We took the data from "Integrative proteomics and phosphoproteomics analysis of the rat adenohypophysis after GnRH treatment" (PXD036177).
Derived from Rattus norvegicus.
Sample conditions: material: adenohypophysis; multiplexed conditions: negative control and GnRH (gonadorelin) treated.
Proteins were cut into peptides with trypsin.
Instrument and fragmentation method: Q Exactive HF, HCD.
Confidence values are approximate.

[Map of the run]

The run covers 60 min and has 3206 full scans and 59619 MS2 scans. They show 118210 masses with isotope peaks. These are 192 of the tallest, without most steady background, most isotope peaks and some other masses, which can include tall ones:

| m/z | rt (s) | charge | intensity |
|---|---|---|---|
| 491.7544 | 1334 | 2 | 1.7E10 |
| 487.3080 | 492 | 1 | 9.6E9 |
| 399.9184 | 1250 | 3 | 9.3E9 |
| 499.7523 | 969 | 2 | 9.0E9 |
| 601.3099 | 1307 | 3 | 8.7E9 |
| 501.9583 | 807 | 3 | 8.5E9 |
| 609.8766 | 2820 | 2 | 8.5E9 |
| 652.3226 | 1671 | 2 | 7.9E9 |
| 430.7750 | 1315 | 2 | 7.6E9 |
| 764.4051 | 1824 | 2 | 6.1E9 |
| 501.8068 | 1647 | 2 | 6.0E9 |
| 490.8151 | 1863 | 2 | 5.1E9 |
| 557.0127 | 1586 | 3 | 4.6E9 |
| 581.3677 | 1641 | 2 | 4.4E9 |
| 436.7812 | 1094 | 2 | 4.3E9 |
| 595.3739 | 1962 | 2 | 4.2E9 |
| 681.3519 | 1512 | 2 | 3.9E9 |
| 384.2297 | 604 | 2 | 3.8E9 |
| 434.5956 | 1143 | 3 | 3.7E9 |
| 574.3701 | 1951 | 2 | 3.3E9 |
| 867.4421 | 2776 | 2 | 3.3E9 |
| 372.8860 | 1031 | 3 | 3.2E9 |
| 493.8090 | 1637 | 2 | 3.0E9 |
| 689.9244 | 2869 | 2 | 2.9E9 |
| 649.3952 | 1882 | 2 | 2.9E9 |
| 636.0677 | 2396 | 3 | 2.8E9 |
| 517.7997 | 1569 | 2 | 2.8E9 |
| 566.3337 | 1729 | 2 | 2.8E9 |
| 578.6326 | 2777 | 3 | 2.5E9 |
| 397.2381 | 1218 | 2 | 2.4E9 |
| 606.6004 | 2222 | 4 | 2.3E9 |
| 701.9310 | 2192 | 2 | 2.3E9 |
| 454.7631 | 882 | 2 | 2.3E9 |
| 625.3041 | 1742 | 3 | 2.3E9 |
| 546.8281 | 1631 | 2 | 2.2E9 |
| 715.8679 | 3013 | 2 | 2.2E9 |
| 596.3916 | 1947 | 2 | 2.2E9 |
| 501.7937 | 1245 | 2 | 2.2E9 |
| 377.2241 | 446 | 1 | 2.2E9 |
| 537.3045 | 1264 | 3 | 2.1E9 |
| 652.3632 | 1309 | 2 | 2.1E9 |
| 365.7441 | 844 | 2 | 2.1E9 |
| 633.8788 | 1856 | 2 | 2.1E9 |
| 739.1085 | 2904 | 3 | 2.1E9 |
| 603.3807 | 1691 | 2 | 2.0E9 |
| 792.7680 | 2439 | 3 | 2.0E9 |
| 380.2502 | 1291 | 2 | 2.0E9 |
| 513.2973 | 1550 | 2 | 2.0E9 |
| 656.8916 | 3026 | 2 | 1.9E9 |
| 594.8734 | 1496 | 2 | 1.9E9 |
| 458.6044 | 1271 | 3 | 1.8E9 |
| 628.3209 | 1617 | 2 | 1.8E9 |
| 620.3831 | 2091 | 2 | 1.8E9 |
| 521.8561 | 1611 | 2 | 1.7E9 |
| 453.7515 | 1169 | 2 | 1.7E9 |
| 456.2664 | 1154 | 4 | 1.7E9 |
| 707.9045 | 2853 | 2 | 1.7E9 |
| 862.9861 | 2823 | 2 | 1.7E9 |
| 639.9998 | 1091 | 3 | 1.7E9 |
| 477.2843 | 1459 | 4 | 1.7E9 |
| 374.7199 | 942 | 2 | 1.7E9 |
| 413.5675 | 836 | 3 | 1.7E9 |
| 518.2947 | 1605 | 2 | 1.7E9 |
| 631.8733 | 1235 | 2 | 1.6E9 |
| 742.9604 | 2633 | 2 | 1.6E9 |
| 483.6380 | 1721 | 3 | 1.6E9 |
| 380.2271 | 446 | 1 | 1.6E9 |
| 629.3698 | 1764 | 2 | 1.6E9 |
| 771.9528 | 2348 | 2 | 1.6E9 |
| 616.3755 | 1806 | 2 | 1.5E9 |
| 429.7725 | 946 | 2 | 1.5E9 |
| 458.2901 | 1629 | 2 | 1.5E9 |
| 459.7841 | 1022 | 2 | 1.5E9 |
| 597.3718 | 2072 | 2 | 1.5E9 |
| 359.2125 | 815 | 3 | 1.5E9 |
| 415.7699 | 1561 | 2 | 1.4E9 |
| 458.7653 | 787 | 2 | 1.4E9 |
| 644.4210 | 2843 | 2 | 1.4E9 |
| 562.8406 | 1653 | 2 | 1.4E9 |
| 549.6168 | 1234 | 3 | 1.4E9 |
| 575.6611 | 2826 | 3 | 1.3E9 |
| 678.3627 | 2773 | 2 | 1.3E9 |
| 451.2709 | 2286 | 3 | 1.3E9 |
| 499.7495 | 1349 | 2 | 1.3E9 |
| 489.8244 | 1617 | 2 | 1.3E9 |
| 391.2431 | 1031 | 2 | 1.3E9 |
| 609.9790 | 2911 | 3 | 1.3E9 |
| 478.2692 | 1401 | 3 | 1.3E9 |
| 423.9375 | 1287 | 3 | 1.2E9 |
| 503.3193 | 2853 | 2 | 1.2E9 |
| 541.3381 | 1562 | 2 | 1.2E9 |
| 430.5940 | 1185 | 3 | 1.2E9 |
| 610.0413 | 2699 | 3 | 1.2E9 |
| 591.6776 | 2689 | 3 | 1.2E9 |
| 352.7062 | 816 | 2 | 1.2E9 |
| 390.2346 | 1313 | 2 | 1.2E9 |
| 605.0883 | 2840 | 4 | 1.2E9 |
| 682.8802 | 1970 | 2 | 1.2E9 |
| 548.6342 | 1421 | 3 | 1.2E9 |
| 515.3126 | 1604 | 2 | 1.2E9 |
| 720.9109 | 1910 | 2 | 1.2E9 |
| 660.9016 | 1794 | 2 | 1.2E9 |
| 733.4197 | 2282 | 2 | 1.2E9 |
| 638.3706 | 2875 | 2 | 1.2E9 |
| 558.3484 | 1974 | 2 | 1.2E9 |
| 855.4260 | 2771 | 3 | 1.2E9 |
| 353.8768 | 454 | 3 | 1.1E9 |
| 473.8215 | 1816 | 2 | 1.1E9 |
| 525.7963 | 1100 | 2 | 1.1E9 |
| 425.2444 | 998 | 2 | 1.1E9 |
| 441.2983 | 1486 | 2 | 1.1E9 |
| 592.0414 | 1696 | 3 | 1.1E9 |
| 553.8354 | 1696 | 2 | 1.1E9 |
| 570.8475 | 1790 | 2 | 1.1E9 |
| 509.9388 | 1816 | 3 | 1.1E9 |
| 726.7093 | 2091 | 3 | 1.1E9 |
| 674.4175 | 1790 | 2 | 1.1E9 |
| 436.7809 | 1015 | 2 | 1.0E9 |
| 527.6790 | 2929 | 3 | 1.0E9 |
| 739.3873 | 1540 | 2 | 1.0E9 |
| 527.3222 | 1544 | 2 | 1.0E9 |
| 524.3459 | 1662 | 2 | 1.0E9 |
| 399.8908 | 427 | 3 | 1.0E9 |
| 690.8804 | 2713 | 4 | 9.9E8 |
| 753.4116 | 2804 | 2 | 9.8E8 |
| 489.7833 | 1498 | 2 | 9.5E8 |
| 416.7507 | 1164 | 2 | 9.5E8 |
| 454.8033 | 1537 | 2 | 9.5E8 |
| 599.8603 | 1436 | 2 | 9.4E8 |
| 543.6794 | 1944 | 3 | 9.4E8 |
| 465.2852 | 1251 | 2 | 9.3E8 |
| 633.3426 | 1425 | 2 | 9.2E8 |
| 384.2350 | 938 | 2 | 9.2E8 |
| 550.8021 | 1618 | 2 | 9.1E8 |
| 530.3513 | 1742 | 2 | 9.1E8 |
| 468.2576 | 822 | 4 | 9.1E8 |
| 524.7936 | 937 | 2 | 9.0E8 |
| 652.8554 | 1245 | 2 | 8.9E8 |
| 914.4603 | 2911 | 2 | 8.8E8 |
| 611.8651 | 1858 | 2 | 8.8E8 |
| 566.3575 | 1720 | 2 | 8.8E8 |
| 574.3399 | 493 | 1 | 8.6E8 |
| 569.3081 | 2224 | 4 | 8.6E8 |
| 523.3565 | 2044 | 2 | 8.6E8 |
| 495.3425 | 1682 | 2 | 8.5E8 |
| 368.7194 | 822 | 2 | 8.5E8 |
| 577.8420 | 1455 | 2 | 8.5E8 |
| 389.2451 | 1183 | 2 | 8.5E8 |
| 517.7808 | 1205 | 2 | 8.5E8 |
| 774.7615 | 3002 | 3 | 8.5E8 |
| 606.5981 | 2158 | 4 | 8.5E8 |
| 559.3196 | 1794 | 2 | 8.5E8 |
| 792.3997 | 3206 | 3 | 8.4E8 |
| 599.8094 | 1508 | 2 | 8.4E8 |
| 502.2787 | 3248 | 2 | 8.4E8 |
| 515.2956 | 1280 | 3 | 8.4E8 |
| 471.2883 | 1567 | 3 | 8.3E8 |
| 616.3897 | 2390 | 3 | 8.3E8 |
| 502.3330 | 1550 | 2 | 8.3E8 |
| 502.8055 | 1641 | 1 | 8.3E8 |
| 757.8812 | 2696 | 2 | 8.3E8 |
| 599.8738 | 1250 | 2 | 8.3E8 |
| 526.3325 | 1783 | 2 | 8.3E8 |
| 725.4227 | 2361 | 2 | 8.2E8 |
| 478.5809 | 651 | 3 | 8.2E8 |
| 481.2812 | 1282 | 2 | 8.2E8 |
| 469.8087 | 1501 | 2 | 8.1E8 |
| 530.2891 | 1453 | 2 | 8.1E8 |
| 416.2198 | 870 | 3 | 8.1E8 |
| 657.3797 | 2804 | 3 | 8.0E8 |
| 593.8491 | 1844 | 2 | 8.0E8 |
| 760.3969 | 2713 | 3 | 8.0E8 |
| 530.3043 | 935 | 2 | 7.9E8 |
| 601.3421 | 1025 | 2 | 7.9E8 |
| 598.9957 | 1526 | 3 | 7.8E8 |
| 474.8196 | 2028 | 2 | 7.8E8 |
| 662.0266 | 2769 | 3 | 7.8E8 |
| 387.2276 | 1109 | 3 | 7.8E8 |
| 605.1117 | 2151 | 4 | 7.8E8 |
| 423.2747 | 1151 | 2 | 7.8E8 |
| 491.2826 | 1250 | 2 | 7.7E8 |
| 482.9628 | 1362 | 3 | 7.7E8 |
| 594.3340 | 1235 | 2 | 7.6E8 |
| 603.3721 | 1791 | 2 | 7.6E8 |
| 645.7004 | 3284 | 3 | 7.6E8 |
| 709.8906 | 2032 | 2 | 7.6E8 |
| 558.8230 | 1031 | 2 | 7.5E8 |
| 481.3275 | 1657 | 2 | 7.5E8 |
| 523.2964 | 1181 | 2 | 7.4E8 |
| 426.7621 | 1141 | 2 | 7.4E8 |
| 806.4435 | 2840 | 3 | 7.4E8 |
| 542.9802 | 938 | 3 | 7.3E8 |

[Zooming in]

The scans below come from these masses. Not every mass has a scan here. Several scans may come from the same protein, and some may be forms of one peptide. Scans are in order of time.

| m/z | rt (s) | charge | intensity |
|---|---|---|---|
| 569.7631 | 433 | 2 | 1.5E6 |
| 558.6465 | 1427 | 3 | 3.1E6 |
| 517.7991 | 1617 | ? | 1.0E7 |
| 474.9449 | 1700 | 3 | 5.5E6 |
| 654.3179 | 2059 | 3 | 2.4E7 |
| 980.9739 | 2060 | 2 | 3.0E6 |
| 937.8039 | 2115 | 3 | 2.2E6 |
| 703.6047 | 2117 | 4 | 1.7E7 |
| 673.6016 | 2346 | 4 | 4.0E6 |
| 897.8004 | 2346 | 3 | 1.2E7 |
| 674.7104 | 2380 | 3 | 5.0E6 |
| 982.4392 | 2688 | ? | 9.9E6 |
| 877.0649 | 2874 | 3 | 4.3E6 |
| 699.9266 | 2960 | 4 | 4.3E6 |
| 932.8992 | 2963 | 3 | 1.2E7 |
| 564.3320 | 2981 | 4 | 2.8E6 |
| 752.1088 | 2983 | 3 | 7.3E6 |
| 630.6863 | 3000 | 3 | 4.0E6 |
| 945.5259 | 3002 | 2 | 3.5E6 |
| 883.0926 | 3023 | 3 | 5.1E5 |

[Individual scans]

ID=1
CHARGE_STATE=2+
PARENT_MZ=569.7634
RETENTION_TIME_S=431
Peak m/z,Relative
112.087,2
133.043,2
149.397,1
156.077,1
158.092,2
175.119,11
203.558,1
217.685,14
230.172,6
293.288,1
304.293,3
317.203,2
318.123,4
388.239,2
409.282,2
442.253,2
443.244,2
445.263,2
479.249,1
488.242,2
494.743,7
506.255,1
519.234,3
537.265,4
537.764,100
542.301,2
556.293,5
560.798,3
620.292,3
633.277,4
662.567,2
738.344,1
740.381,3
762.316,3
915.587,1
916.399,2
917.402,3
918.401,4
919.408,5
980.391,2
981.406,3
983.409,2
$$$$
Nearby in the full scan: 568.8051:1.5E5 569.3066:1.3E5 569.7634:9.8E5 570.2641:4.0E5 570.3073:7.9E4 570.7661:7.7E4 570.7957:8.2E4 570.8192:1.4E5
Best hit: (+229.16)-M(+15.99)ENPSC(+57.02)R
Conf.: 90%
Labelled peaks: 175.119 y1; 519.234 y4; 633.277 y5; 762.316 y6; 620.292 b3; 158.092 y1-NH3; 318.123 y2-NH3; 442.253 b2-CH4SO; 488.242 b2-H2O; 556.293 b3-CH4SO; 740.381 b5-CH4SO; 537.764 precursor-CH4SO++; 112.087 Imm-R-NH3; 133.043 Imm-C(cam); 230.172 cleaved tag

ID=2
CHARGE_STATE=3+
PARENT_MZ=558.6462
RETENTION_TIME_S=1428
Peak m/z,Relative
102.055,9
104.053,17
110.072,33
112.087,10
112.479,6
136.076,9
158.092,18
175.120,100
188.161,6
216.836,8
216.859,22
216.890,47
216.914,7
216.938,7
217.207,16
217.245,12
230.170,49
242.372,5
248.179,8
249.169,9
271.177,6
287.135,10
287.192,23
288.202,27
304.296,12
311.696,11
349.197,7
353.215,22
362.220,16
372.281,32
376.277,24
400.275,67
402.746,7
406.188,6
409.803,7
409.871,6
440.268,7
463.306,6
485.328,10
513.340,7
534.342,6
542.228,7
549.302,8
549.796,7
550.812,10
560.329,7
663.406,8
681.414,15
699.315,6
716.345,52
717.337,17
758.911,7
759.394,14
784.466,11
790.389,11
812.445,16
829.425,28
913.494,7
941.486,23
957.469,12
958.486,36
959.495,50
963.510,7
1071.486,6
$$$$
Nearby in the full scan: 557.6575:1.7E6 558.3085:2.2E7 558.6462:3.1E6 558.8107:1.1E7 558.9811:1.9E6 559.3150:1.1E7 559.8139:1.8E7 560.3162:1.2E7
Best hit: no confident match

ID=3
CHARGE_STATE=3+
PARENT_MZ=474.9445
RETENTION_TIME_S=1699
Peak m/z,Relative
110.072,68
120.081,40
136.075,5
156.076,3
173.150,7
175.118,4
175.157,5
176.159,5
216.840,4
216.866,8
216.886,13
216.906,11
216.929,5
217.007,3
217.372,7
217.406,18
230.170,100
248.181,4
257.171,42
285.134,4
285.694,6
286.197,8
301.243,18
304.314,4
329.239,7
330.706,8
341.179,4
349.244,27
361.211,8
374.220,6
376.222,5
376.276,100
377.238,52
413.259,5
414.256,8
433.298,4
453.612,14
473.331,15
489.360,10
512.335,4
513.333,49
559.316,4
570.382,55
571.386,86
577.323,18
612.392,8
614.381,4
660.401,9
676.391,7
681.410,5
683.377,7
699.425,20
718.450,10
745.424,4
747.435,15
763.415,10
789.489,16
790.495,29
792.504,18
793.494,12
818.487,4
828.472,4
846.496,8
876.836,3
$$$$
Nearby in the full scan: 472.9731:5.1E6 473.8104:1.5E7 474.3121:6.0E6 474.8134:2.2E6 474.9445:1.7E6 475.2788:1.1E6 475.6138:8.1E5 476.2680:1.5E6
Best hit: (+229.16)-VM(+15.99)TVSFHK(+229.16)
Conf.: 99%
Labelled peaks: 376.276 y1; 513.333 y2; 257.171 y2++; 660.401 y3; 330.706 y3++; 747.435 y4; 374.220 y4++; 846.496 y5; 329.239 b1; 577.323 b3; 676.391 b4; 763.415 b5; 559.316 b3-H2O; 612.392 b4-CH4SO; 699.425 b5-CH4SO; 301.243 a1; 453.612 precursor-CH4SO+++; 110.072 Imm-H; 120.081 Imm-F; 230.170 cleaved tag

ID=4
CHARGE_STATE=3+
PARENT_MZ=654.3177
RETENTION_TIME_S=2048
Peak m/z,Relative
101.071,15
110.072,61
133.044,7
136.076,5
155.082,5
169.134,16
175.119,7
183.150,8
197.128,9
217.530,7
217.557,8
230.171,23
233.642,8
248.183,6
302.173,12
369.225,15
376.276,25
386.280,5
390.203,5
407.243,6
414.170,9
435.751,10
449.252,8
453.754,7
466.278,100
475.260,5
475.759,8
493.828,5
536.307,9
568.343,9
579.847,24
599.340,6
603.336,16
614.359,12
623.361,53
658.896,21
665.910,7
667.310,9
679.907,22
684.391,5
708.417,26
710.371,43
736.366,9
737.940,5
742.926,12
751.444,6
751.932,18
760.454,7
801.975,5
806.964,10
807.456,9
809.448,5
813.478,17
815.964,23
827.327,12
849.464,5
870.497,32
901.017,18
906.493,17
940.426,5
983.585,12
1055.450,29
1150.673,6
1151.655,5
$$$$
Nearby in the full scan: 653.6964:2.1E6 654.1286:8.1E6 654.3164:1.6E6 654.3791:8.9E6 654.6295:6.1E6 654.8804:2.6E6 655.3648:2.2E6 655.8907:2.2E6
Best hit: (+229.16)-C(+57.02)YNC(+57.02)LDPVSSC(+57.02)K(+229.16)
Conf.: 99%
Labelled peaks: 376.276 y1; 536.307 y2; 710.371 y4; 809.448 y5; 906.493 y6; 453.754 y6++; 390.203 b1; 667.310 b3; 827.327 b4; 940.426 b5; 1055.450 b6; 133.044 Imm-C(cam); 136.076 Imm-Y; 230.171 cleaved tag
Another precursor seems to contribute: (+229.16)-K(+229.16)LASQGDSIGSQLGPIHPPPR, 4+, precursor 654.13. Ions: 175.119 y1; 369.225 y3; 466.278 y4; 603.336 y5; 813.478 y7; 870.497 y8; 983.585 y9

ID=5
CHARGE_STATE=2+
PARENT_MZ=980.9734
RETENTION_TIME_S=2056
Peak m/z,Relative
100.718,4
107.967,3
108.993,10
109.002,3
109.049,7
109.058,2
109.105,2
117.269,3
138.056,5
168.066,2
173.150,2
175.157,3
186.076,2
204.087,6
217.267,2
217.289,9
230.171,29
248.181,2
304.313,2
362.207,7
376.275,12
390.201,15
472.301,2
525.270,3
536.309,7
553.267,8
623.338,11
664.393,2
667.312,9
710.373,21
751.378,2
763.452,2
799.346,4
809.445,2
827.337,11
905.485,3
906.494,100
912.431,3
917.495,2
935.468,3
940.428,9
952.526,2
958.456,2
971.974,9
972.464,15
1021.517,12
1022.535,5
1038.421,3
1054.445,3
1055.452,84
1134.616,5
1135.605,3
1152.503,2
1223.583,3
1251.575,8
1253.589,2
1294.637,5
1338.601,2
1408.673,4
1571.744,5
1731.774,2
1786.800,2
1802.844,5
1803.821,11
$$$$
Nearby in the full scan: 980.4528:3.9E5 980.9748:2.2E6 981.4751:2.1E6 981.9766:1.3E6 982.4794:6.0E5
The same neutral mass as scan 4, in a different charge state and at about the same time. The peaks in common include scan 4's b4, b5, b6, y1, y2, y4, y5 and y6.
Best hit: (+229.16)-C(+57.02)YNC(+57.02)LDPVSSC(+57.02)K(+229.16)
Conf.: 99%
Labelled peaks: 376.275 y1; 536.309 y2; 623.338 y3; 710.373 y4; 809.445 y5; 906.494 y6; 1021.517 y7; 1134.616 y8; 1294.637 y9; 1408.673 y10; 1571.744 y11; 390.201 b1; 553.267 b2; 667.312 b3; 827.337 b4; 940.428 b5; 1055.452 b6; 1152.503 b7; 1251.575 b8; 1338.601 b9; 1038.421 b6-NH3; 362.207 a1; 525.270 a2; 799.346 a4; 912.431 a5; 1223.583 a8; 971.974 precursor-H2O++; 972.464 precursor-NH3++; 230.171 cleaved tag

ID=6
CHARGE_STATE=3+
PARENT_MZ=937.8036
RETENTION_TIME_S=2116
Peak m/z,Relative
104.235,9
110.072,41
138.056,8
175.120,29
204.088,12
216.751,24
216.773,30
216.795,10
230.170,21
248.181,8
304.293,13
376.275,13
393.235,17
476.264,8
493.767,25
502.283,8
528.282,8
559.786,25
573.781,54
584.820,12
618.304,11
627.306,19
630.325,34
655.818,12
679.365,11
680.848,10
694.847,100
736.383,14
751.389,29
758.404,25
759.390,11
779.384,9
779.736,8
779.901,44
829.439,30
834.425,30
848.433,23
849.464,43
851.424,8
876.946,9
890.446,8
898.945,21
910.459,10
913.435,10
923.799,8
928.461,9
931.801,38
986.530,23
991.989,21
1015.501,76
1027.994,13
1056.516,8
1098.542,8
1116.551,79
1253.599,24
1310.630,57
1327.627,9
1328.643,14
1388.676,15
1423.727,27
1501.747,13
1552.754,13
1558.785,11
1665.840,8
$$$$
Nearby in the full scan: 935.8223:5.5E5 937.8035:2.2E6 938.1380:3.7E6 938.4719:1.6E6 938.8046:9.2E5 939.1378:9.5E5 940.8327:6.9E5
Best hit: (+229.16)-YQSAGLHC(+57.02)LELGHTGEAGPQAMVR
Conf.: 99%
Labelled peaks: 175.120 y1; 476.264 y4; 758.404 y7; 829.439 y8; 1015.501 y10; 1116.551 y11; 1253.599 y12; 627.306 y12++; 1310.630 y13; 655.818 y13++; 1423.727 y14; 1552.754 y15; 1665.840 y16; 913.435 y17++; 393.235 b1; 679.365 b4; 736.383 b5; 849.464 b6; 986.530 b7; 493.767 b7++; 573.781 b8++; 630.325 b9++; 1388.676 b10; 694.847 b10++; 1501.747 b11; 751.389 b11++; 1558.785 b12; 779.901 b12++; 848.433 b13++; 898.945 b14++; 991.989 b16++; 1098.542 y11-H2O; 618.304 y12-H2O++; 890.446 b14-NH3++; 931.801 precursor-H2O+++; 110.072 Imm-H; 230.170 cleaved tag

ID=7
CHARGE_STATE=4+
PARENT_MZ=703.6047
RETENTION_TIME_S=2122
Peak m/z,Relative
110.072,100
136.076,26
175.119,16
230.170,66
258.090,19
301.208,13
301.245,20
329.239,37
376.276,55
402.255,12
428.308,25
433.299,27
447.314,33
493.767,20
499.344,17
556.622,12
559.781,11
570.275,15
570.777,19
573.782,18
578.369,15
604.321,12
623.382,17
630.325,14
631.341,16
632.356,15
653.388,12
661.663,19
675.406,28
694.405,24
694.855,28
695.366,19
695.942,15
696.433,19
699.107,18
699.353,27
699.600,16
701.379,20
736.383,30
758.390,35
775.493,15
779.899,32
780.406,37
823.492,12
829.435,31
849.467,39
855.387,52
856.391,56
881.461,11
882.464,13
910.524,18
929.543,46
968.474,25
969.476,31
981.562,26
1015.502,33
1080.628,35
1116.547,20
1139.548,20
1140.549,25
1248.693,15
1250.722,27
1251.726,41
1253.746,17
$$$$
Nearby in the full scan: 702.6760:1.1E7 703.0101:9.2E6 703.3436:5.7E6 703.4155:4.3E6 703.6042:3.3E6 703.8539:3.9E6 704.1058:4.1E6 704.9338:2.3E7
The same neutral mass as scan 6, at another charge and at about the same time. Shared peaks include that scan's b7++, b8++, b9++, b12++, y1, y8, y10 and y11.
Best hit: (+229.16)-YQSAGLHC(+57.02)LELGHTGEAGPQAMVR
Conf.: 99%
Labelled peaks: 175.119 y1; 604.321 y5; 701.379 y6; 829.435 y8; 1015.502 y10; 1116.547 y11; 736.383 b5; 849.467 b6; 493.767 b7++; 573.782 b8++; 630.325 b9++; 779.899 b12++; 661.663 b16+++; 699.107 precursor-H2O++++; 110.072 Imm-H; 136.076 Imm-Y; 230.170 cleaved tag; 699.353 precursor-H2O++++ isotope; 699.600 precursor-H2O++++ 2nd isotope; 780.406 b12++ isotope

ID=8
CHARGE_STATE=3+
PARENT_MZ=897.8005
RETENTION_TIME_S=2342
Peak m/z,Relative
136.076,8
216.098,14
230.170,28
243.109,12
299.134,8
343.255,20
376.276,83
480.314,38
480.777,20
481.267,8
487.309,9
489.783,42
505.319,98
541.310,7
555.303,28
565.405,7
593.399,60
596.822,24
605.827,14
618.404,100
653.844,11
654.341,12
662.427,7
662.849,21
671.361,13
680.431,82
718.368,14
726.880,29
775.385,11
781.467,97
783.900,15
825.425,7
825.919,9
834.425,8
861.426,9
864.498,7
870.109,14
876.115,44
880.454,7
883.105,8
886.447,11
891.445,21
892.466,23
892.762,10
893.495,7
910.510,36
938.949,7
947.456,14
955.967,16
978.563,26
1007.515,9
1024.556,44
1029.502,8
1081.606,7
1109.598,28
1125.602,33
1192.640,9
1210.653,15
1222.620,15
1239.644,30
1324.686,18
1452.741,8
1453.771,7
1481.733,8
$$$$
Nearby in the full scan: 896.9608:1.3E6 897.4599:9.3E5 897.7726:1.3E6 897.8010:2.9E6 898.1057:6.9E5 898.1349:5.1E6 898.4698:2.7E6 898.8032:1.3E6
Best hit: (+229.16)-LHISPSNMTNQNTNEYLEK(+229.16)
Conf.: 99%
Labelled peaks: 376.276 y1; 505.319 y2; 618.404 y3; 781.467 y4; 910.510 y5; 1024.556 y6; 1125.602 y7; 1239.644 y8; 1481.733 y10; 343.255 b1; 480.314 b2; 593.399 b3; 680.431 b4; 978.563 b7; 489.783 b7++; 1109.598 b8; 555.303 b8++; 1210.653 b9; 605.827 b9++; 1324.686 b10; 662.849 b10++; 1452.741 b11; 726.880 b11++; 783.900 b12++; 834.425 b13++; 891.445 b14++; 955.967 b15++; 487.309 y2-H2O; 1222.620 y8-NH3; 480.777 b7-H2O++; 481.267 b7-NH3++; 1192.640 b9-H2O; 596.822 b9-H2O++; 653.844 b10-H2O++; 654.341 b10-NH3++; 718.368 b11-NH3++; 775.385 b12-NH3++; 825.425 b13-H2O++; 947.456 b15-NH3++; 565.405 a3; 1081.606 a8; 216.098 internal-TN; 243.109 internal-NQ; 299.134 internal-PSN; 136.076 Imm-Y; 230.170 cleaved tag; 825.919 b13-H2O++ isotope

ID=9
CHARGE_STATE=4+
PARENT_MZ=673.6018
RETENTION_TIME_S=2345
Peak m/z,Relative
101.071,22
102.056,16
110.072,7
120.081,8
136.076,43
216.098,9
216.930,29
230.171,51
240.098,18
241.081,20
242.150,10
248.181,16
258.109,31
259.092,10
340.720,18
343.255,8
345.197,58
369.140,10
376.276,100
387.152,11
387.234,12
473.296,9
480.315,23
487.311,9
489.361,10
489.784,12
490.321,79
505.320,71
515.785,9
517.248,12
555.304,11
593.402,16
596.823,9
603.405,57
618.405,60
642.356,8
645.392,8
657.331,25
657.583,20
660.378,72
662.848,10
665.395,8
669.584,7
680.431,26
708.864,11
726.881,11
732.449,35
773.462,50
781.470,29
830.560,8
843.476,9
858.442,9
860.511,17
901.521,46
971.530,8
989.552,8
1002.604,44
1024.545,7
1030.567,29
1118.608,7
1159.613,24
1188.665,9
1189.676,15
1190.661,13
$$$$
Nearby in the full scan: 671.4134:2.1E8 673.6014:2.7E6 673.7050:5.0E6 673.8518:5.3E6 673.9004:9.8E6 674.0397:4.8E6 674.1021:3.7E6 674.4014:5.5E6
Same neutral mass as scan 8, in a different charge state and at about the same time. The peaks in common include that scan's b7++, b8++, b10++, b11++, y1, y2, y3 and y4.
Best hit: (+229.16)-LHISPSNMTNQNTNEYLEK(+229.16)
Conf.: 99%
Labelled peaks: 376.276 y1; 505.320 y2; 618.405 y3; 781.470 y4; 343.255 b1; 480.315 b2; 593.402 b3; 680.431 b4; 340.720 b4++; 489.784 b7++; 555.304 b8++; 662.848 b10++; 726.881 b11++; 487.311 y2-H2O; 596.823 b9-H2O++; 101.071 Imm-Q; 102.056 Imm-E; 110.072 Imm-H; 136.076 Imm-Y; 230.171 cleaved tag
Another precursor seems to contribute: (+229.16)-LSTELQEEQELNK(+229.16), 3+, precursor 673.71. Ions: 490.321 y2; 603.405 y3; 660.378 b4; 732.449 y4; 773.462 b5; 860.511 y5; 901.521 b6; 989.552 y6; 1030.567 b7; 1159.613 b8

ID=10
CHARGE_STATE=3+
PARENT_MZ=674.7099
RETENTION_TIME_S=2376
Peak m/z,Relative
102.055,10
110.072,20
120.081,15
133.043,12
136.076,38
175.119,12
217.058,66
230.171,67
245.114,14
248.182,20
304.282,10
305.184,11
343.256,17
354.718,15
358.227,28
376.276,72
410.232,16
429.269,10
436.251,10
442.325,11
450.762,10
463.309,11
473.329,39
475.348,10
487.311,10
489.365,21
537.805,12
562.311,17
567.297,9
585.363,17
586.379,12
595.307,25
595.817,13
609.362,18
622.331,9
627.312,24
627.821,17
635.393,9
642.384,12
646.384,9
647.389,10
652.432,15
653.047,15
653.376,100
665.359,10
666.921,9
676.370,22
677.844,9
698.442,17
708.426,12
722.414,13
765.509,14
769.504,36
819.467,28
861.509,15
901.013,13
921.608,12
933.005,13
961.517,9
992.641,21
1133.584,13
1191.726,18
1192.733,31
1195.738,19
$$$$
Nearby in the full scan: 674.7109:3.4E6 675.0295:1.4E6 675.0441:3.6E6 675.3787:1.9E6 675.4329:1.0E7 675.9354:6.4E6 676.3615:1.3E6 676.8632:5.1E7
Best hit: (+229.16)-IVLVDDREC(+57.02)LM(+15.99)GK(+229.16)
Conf.: 90%
Labelled peaks: 376.276 y1; 627.312 y8++; 343.256 b1; 442.325 b2; 769.504 b5; 665.359 b9++; 653.376 precursor-CH4SO+++; 102.055 Imm-E; 133.043 Imm-C(cam); 230.171 cleaved tag
Another precursor seems to contribute: (+229.16)-QAGVIYLK(+229.16), 2+, precursor 675.43. Ions: 429.269 b2; 489.365 y2; 585.363 b4; 698.442 b5; 765.509 y4; 861.509 b6; 992.641 y7

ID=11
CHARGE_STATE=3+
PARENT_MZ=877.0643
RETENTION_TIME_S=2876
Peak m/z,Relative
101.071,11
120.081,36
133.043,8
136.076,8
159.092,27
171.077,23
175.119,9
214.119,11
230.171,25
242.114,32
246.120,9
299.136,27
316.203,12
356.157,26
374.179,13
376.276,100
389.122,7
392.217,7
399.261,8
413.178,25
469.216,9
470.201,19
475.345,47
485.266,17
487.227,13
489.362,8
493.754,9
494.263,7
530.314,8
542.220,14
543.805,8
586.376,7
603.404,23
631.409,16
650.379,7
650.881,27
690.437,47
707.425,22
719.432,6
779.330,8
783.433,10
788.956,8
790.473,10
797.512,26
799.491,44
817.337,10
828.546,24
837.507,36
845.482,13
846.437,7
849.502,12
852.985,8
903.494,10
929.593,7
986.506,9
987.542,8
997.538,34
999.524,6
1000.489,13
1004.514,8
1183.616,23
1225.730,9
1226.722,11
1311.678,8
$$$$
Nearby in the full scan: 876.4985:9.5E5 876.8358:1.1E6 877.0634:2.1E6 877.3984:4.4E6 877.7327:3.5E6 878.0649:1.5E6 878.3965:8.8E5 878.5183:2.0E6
Best hit: (+42.01)-AGAGGGGC(+57.02)PTGGNDFQWC(+57.02)FSQVK(+229.16)
Conf.: 99%
Labelled peaks: 376.276 y1; 475.345 y2; 603.404 y3; 690.437 y4; 837.507 y5; 997.538 y6; 1183.616 y7; 1311.678 y8; 1000.489 y15++; 171.077 b2; 242.114 b3; 299.136 b4; 356.157 b5; 413.178 b6; 470.201 b7; 586.376 y3-NH3; 214.119 a3; 542.220 internal-PTGGND; 101.071 Imm-Q; 120.081 Imm-F; 133.043 Imm-C(cam); 159.092 Imm-W; 230.171 cleaved tag

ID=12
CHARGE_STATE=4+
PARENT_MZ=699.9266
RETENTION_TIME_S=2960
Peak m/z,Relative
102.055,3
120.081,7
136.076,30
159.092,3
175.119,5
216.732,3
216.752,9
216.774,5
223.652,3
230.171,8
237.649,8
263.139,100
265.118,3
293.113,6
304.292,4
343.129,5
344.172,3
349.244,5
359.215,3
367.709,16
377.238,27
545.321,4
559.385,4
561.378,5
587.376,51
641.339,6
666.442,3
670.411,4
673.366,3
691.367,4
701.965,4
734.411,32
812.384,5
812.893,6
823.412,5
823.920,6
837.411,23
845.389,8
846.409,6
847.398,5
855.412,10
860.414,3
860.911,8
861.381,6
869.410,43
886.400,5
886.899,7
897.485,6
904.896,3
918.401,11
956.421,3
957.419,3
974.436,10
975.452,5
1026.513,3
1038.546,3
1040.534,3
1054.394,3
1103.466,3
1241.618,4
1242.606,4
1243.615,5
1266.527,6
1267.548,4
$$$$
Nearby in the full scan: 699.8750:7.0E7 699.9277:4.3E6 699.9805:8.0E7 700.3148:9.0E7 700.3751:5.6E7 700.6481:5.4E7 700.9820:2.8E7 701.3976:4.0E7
Best hit: (+229.16)-K(+229.16)PPVLQPLALPPDLSVGQALER
Conf.: 90%
Labelled peaks: 175.119 y1; 673.366 y6; 641.339 y12++; 561.378 b6++; 666.442 b8++; 701.965 b9++; 102.055 Imm-E; 230.171 cleaved tag

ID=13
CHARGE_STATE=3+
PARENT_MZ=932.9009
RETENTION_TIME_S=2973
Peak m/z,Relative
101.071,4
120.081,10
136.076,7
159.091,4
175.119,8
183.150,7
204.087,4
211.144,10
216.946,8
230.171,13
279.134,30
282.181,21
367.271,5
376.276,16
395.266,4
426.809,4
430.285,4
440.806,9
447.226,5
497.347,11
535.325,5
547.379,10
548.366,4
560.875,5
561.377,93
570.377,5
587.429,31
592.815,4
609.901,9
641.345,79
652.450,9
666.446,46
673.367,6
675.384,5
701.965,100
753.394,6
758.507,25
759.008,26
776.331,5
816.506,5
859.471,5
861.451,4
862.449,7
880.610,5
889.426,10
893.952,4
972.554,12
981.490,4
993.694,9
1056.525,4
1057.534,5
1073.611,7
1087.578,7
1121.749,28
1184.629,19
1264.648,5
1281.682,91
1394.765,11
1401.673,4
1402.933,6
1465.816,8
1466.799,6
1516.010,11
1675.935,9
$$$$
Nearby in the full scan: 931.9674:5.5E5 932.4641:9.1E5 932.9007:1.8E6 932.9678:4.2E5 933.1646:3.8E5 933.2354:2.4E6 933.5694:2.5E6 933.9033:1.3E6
Same neutral mass as scan 12, in a different charge state and at about the same time. The peaks in common include that scan's b6++, b8++, b9++, y1, y6 and y12++.
Best hit: (+229.16)-K(+229.16)PPVLQPLALPPDLSVGQALER
Conf.: 99%
Labelled peaks: 175.119 y1; 673.367 y6; 859.471 y8; 972.554 y9; 1087.578 y10; 1184.629 y11; 592.815 y11++; 1281.682 y12; 641.345 y12++; 1394.765 y13; 1465.816 y14; 1675.935 y16; 587.429 b1; 880.610 b4; 440.806 b4++; 993.694 b5; 497.347 b5++; 1121.749 b6; 561.377 b6++; 609.901 b7++; 666.446 b8++; 1402.933 b9; 701.965 b9++; 1516.010 b10; 758.507 b10++; 1264.648 y12-NH3; 183.150 internal-PL-CO; 211.144 internal-PL; 282.181 internal-PLA; 395.266 internal-PLAL; 535.325 internal-PPVLQ; 101.071 Imm-Q; 230.171 cleaved tag; 759.008 b10++ isotope

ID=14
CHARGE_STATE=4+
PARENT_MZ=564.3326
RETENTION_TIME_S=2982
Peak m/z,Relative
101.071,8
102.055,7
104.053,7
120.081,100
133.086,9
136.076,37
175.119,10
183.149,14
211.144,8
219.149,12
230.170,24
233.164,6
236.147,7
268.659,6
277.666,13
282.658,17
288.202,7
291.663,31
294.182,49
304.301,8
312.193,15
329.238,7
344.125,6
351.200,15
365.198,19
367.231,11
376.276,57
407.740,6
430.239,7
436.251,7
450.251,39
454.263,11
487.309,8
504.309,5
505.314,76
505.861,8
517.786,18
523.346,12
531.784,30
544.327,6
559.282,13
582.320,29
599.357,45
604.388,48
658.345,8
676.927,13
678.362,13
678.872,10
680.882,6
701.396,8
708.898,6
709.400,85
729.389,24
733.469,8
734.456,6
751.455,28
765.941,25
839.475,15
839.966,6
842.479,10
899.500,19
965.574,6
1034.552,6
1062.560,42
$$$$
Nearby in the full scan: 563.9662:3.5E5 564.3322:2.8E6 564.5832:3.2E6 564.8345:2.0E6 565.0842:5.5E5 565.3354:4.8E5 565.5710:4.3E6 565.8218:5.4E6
Best hit: (+229.16)-VPILK(+229.16)PMDLMVEASPR
Conf.: 90%
Labelled peaks: 175.119 y1; 430.239 y4; 559.282 y5; 658.345 y6; 329.238 b1; 676.927 b8++; 733.469 b9++; 102.055 Imm-E; 104.053 Imm-M; 230.170 cleaved tag

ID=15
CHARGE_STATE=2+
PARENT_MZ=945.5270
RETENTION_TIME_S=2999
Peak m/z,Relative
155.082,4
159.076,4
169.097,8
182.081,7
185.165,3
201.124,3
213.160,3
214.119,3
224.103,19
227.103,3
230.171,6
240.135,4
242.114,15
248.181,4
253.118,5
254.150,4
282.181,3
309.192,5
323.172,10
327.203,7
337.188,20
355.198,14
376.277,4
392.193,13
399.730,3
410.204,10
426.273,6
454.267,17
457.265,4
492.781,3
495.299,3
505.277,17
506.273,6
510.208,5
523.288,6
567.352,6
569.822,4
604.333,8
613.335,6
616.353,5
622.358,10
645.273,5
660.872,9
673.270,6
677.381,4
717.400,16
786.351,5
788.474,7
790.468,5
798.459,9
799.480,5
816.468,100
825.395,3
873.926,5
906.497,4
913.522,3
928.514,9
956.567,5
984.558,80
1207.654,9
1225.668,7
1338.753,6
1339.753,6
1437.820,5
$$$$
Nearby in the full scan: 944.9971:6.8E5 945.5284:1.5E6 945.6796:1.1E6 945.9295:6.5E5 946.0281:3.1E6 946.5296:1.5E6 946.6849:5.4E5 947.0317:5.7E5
Best hit: (+229.16)-VGTETVPAPGSLVISAY
Conf.: 99%
Labelled peaks: 182.081 y1; 253.118 y2; 906.497 y9; 616.353 b4; 717.400 b5; 816.468 b6; 913.522 b7; 984.558 b8; 1225.668 b11; 1338.753 b12; 1437.820 b13; 798.459 b6-H2O; 1207.654 b11-H2O; 788.474 a6; 956.567 a8; 155.082 internal-PG; 159.076 internal-GT; 169.097 internal-PA; 185.165 internal-LV-CO; 201.124 internal-TV; 213.160 internal-LV; 224.103 internal-PGS-H2O; 242.114 internal-PGS; 323.172 internal-PAPG; 355.198 internal-PGSL; 410.204 internal-PAPGS; 454.267 internal-PGSLV; 523.288 internal-PAPGSL; 567.352 internal-PGSLVI; 230.171 cleaved tag; 1339.753 b12 isotope

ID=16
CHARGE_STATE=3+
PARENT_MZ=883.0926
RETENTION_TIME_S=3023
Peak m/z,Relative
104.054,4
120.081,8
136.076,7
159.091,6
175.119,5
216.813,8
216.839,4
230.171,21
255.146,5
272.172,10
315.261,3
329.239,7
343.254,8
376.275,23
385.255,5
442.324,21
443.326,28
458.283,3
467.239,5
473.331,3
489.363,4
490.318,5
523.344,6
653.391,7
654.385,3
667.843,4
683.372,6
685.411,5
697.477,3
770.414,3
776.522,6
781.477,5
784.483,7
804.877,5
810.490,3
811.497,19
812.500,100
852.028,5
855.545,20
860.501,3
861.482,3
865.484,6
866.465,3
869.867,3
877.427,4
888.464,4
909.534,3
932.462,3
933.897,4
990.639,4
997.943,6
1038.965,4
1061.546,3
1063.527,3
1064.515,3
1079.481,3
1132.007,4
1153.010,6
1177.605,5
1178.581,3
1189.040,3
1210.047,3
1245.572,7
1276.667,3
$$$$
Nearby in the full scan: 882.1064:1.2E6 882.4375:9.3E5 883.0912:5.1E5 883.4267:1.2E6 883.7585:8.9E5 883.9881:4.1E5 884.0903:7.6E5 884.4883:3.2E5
Best hit: (+229.16)-LFYPC(+57.02)EASETC(+57.02)EQPLWIPR plus a sodium ion in place of a proton (+21.982 Da), site not determined
Conf.: 90%
Labelled peaks: 175.119 y1; 272.172 y2; 385.255 y3; 781.477 y6; 909.534 y7; 804.877 y13++; 997.943 y16++; 1079.481 y17++; 1153.010 y18++; 343.254 b1; 490.318 b2; 653.391 b3; 255.146 y2-NH3; 315.261 a1; 877.427 precursor-NH3+++; 120.081 Imm-F; 136.076 Imm-Y; 159.091 Imm-W; 230.171 cleaved tag

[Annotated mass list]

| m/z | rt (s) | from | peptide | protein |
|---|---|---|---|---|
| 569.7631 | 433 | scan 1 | (+229.16)-M(+15.99)ENPSC(+57.02)R | Arid2 |
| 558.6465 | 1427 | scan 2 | no label | - |
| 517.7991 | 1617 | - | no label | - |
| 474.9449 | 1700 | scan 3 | (+229.16)-VM(+15.99)TVSFHK(+229.16) | Hdac1 (or a close relative) |
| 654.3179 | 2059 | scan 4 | (+229.16)-C(+57.02)YNC(+57.02)LDPVSSC(+57.02)K(+229.16) | Cd59 |
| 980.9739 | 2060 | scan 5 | (+229.16)-C(+57.02)YNC(+57.02)LDPVSSC(+57.02)K(+229.16) | Cd59 |
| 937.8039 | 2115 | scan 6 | (+229.16)-YQSAGLHC(+57.02)LELGHTGEAGPQAMVR | Pfas |
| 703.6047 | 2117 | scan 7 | (+229.16)-YQSAGLHC(+57.02)LELGHTGEAGPQAMVR | Pfas |
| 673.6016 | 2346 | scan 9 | (+229.16)-LHISPSNMTNQNTNEYLEK(+229.16) | Hdac1 |
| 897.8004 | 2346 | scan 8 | (+229.16)-LHISPSNMTNQNTNEYLEK(+229.16) | Hdac1 |
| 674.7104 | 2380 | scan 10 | (+229.16)-IVLVDDREC(+57.02)LM(+15.99)GK(+229.16) | Pfas |
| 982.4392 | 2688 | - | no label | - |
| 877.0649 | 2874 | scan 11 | (+42.01)-AGAGGGGC(+57.02)PTGGNDFQWC(+57.02)FSQVK(+229.16) | Ppp2r2d |
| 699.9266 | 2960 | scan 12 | (+229.16)-K(+229.16)PPVLQPLALPPDLSVGQALER | Pfas |
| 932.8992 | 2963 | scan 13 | (+229.16)-K(+229.16)PPVLQPLALPPDLSVGQALER | Pfas |
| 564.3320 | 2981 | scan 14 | (+229.16)-VPILK(+229.16)PMDLMVEASPR | Ppp2r2d |
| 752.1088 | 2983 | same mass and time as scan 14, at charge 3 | (+229.16)-VPILK(+229.16)PMDLMVEASPR | Ppp2r2d |
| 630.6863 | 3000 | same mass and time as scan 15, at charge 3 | (+229.16)-VGTETVPAPGSLVISAY | Pfas |
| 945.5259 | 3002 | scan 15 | (+229.16)-VGTETVPAPGSLVISAY | Pfas |
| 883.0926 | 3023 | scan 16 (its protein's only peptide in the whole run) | (+229.16)-LFYPC(+57.02)EASETC(+57.02)EQPLWIPR + a sodium ion in place of a proton (+21.982 Da) (site open) | Pafah2 (rests on one peptide) |

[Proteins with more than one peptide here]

- Scans 3, 8 and 9: 2 peptides of Histone deacetylase 1 (Hdac1, Q4QQW4). These scans cover residues 193-200 and 343-361 of its 482 residues. 1 of the peptides could also come from a close relative.
- Scans 6, 7, 10, 12, 13 and 15: 4 peptides of Phosphoribosylformylglycinamidine synthase (Pfas, D4AB17). These scans cover residues 598-610, 645-666, 811-827 and 967-990 of its 1337 residues.
- Scans 11 and 14: 2 peptides of Serine/threonine-protein phosphatase 2A 55 kDa regulatory subunit B delta isoform (Ppp2r2d, P56932). These scans cover residues 2-24 and 160-175 of its 453 residues.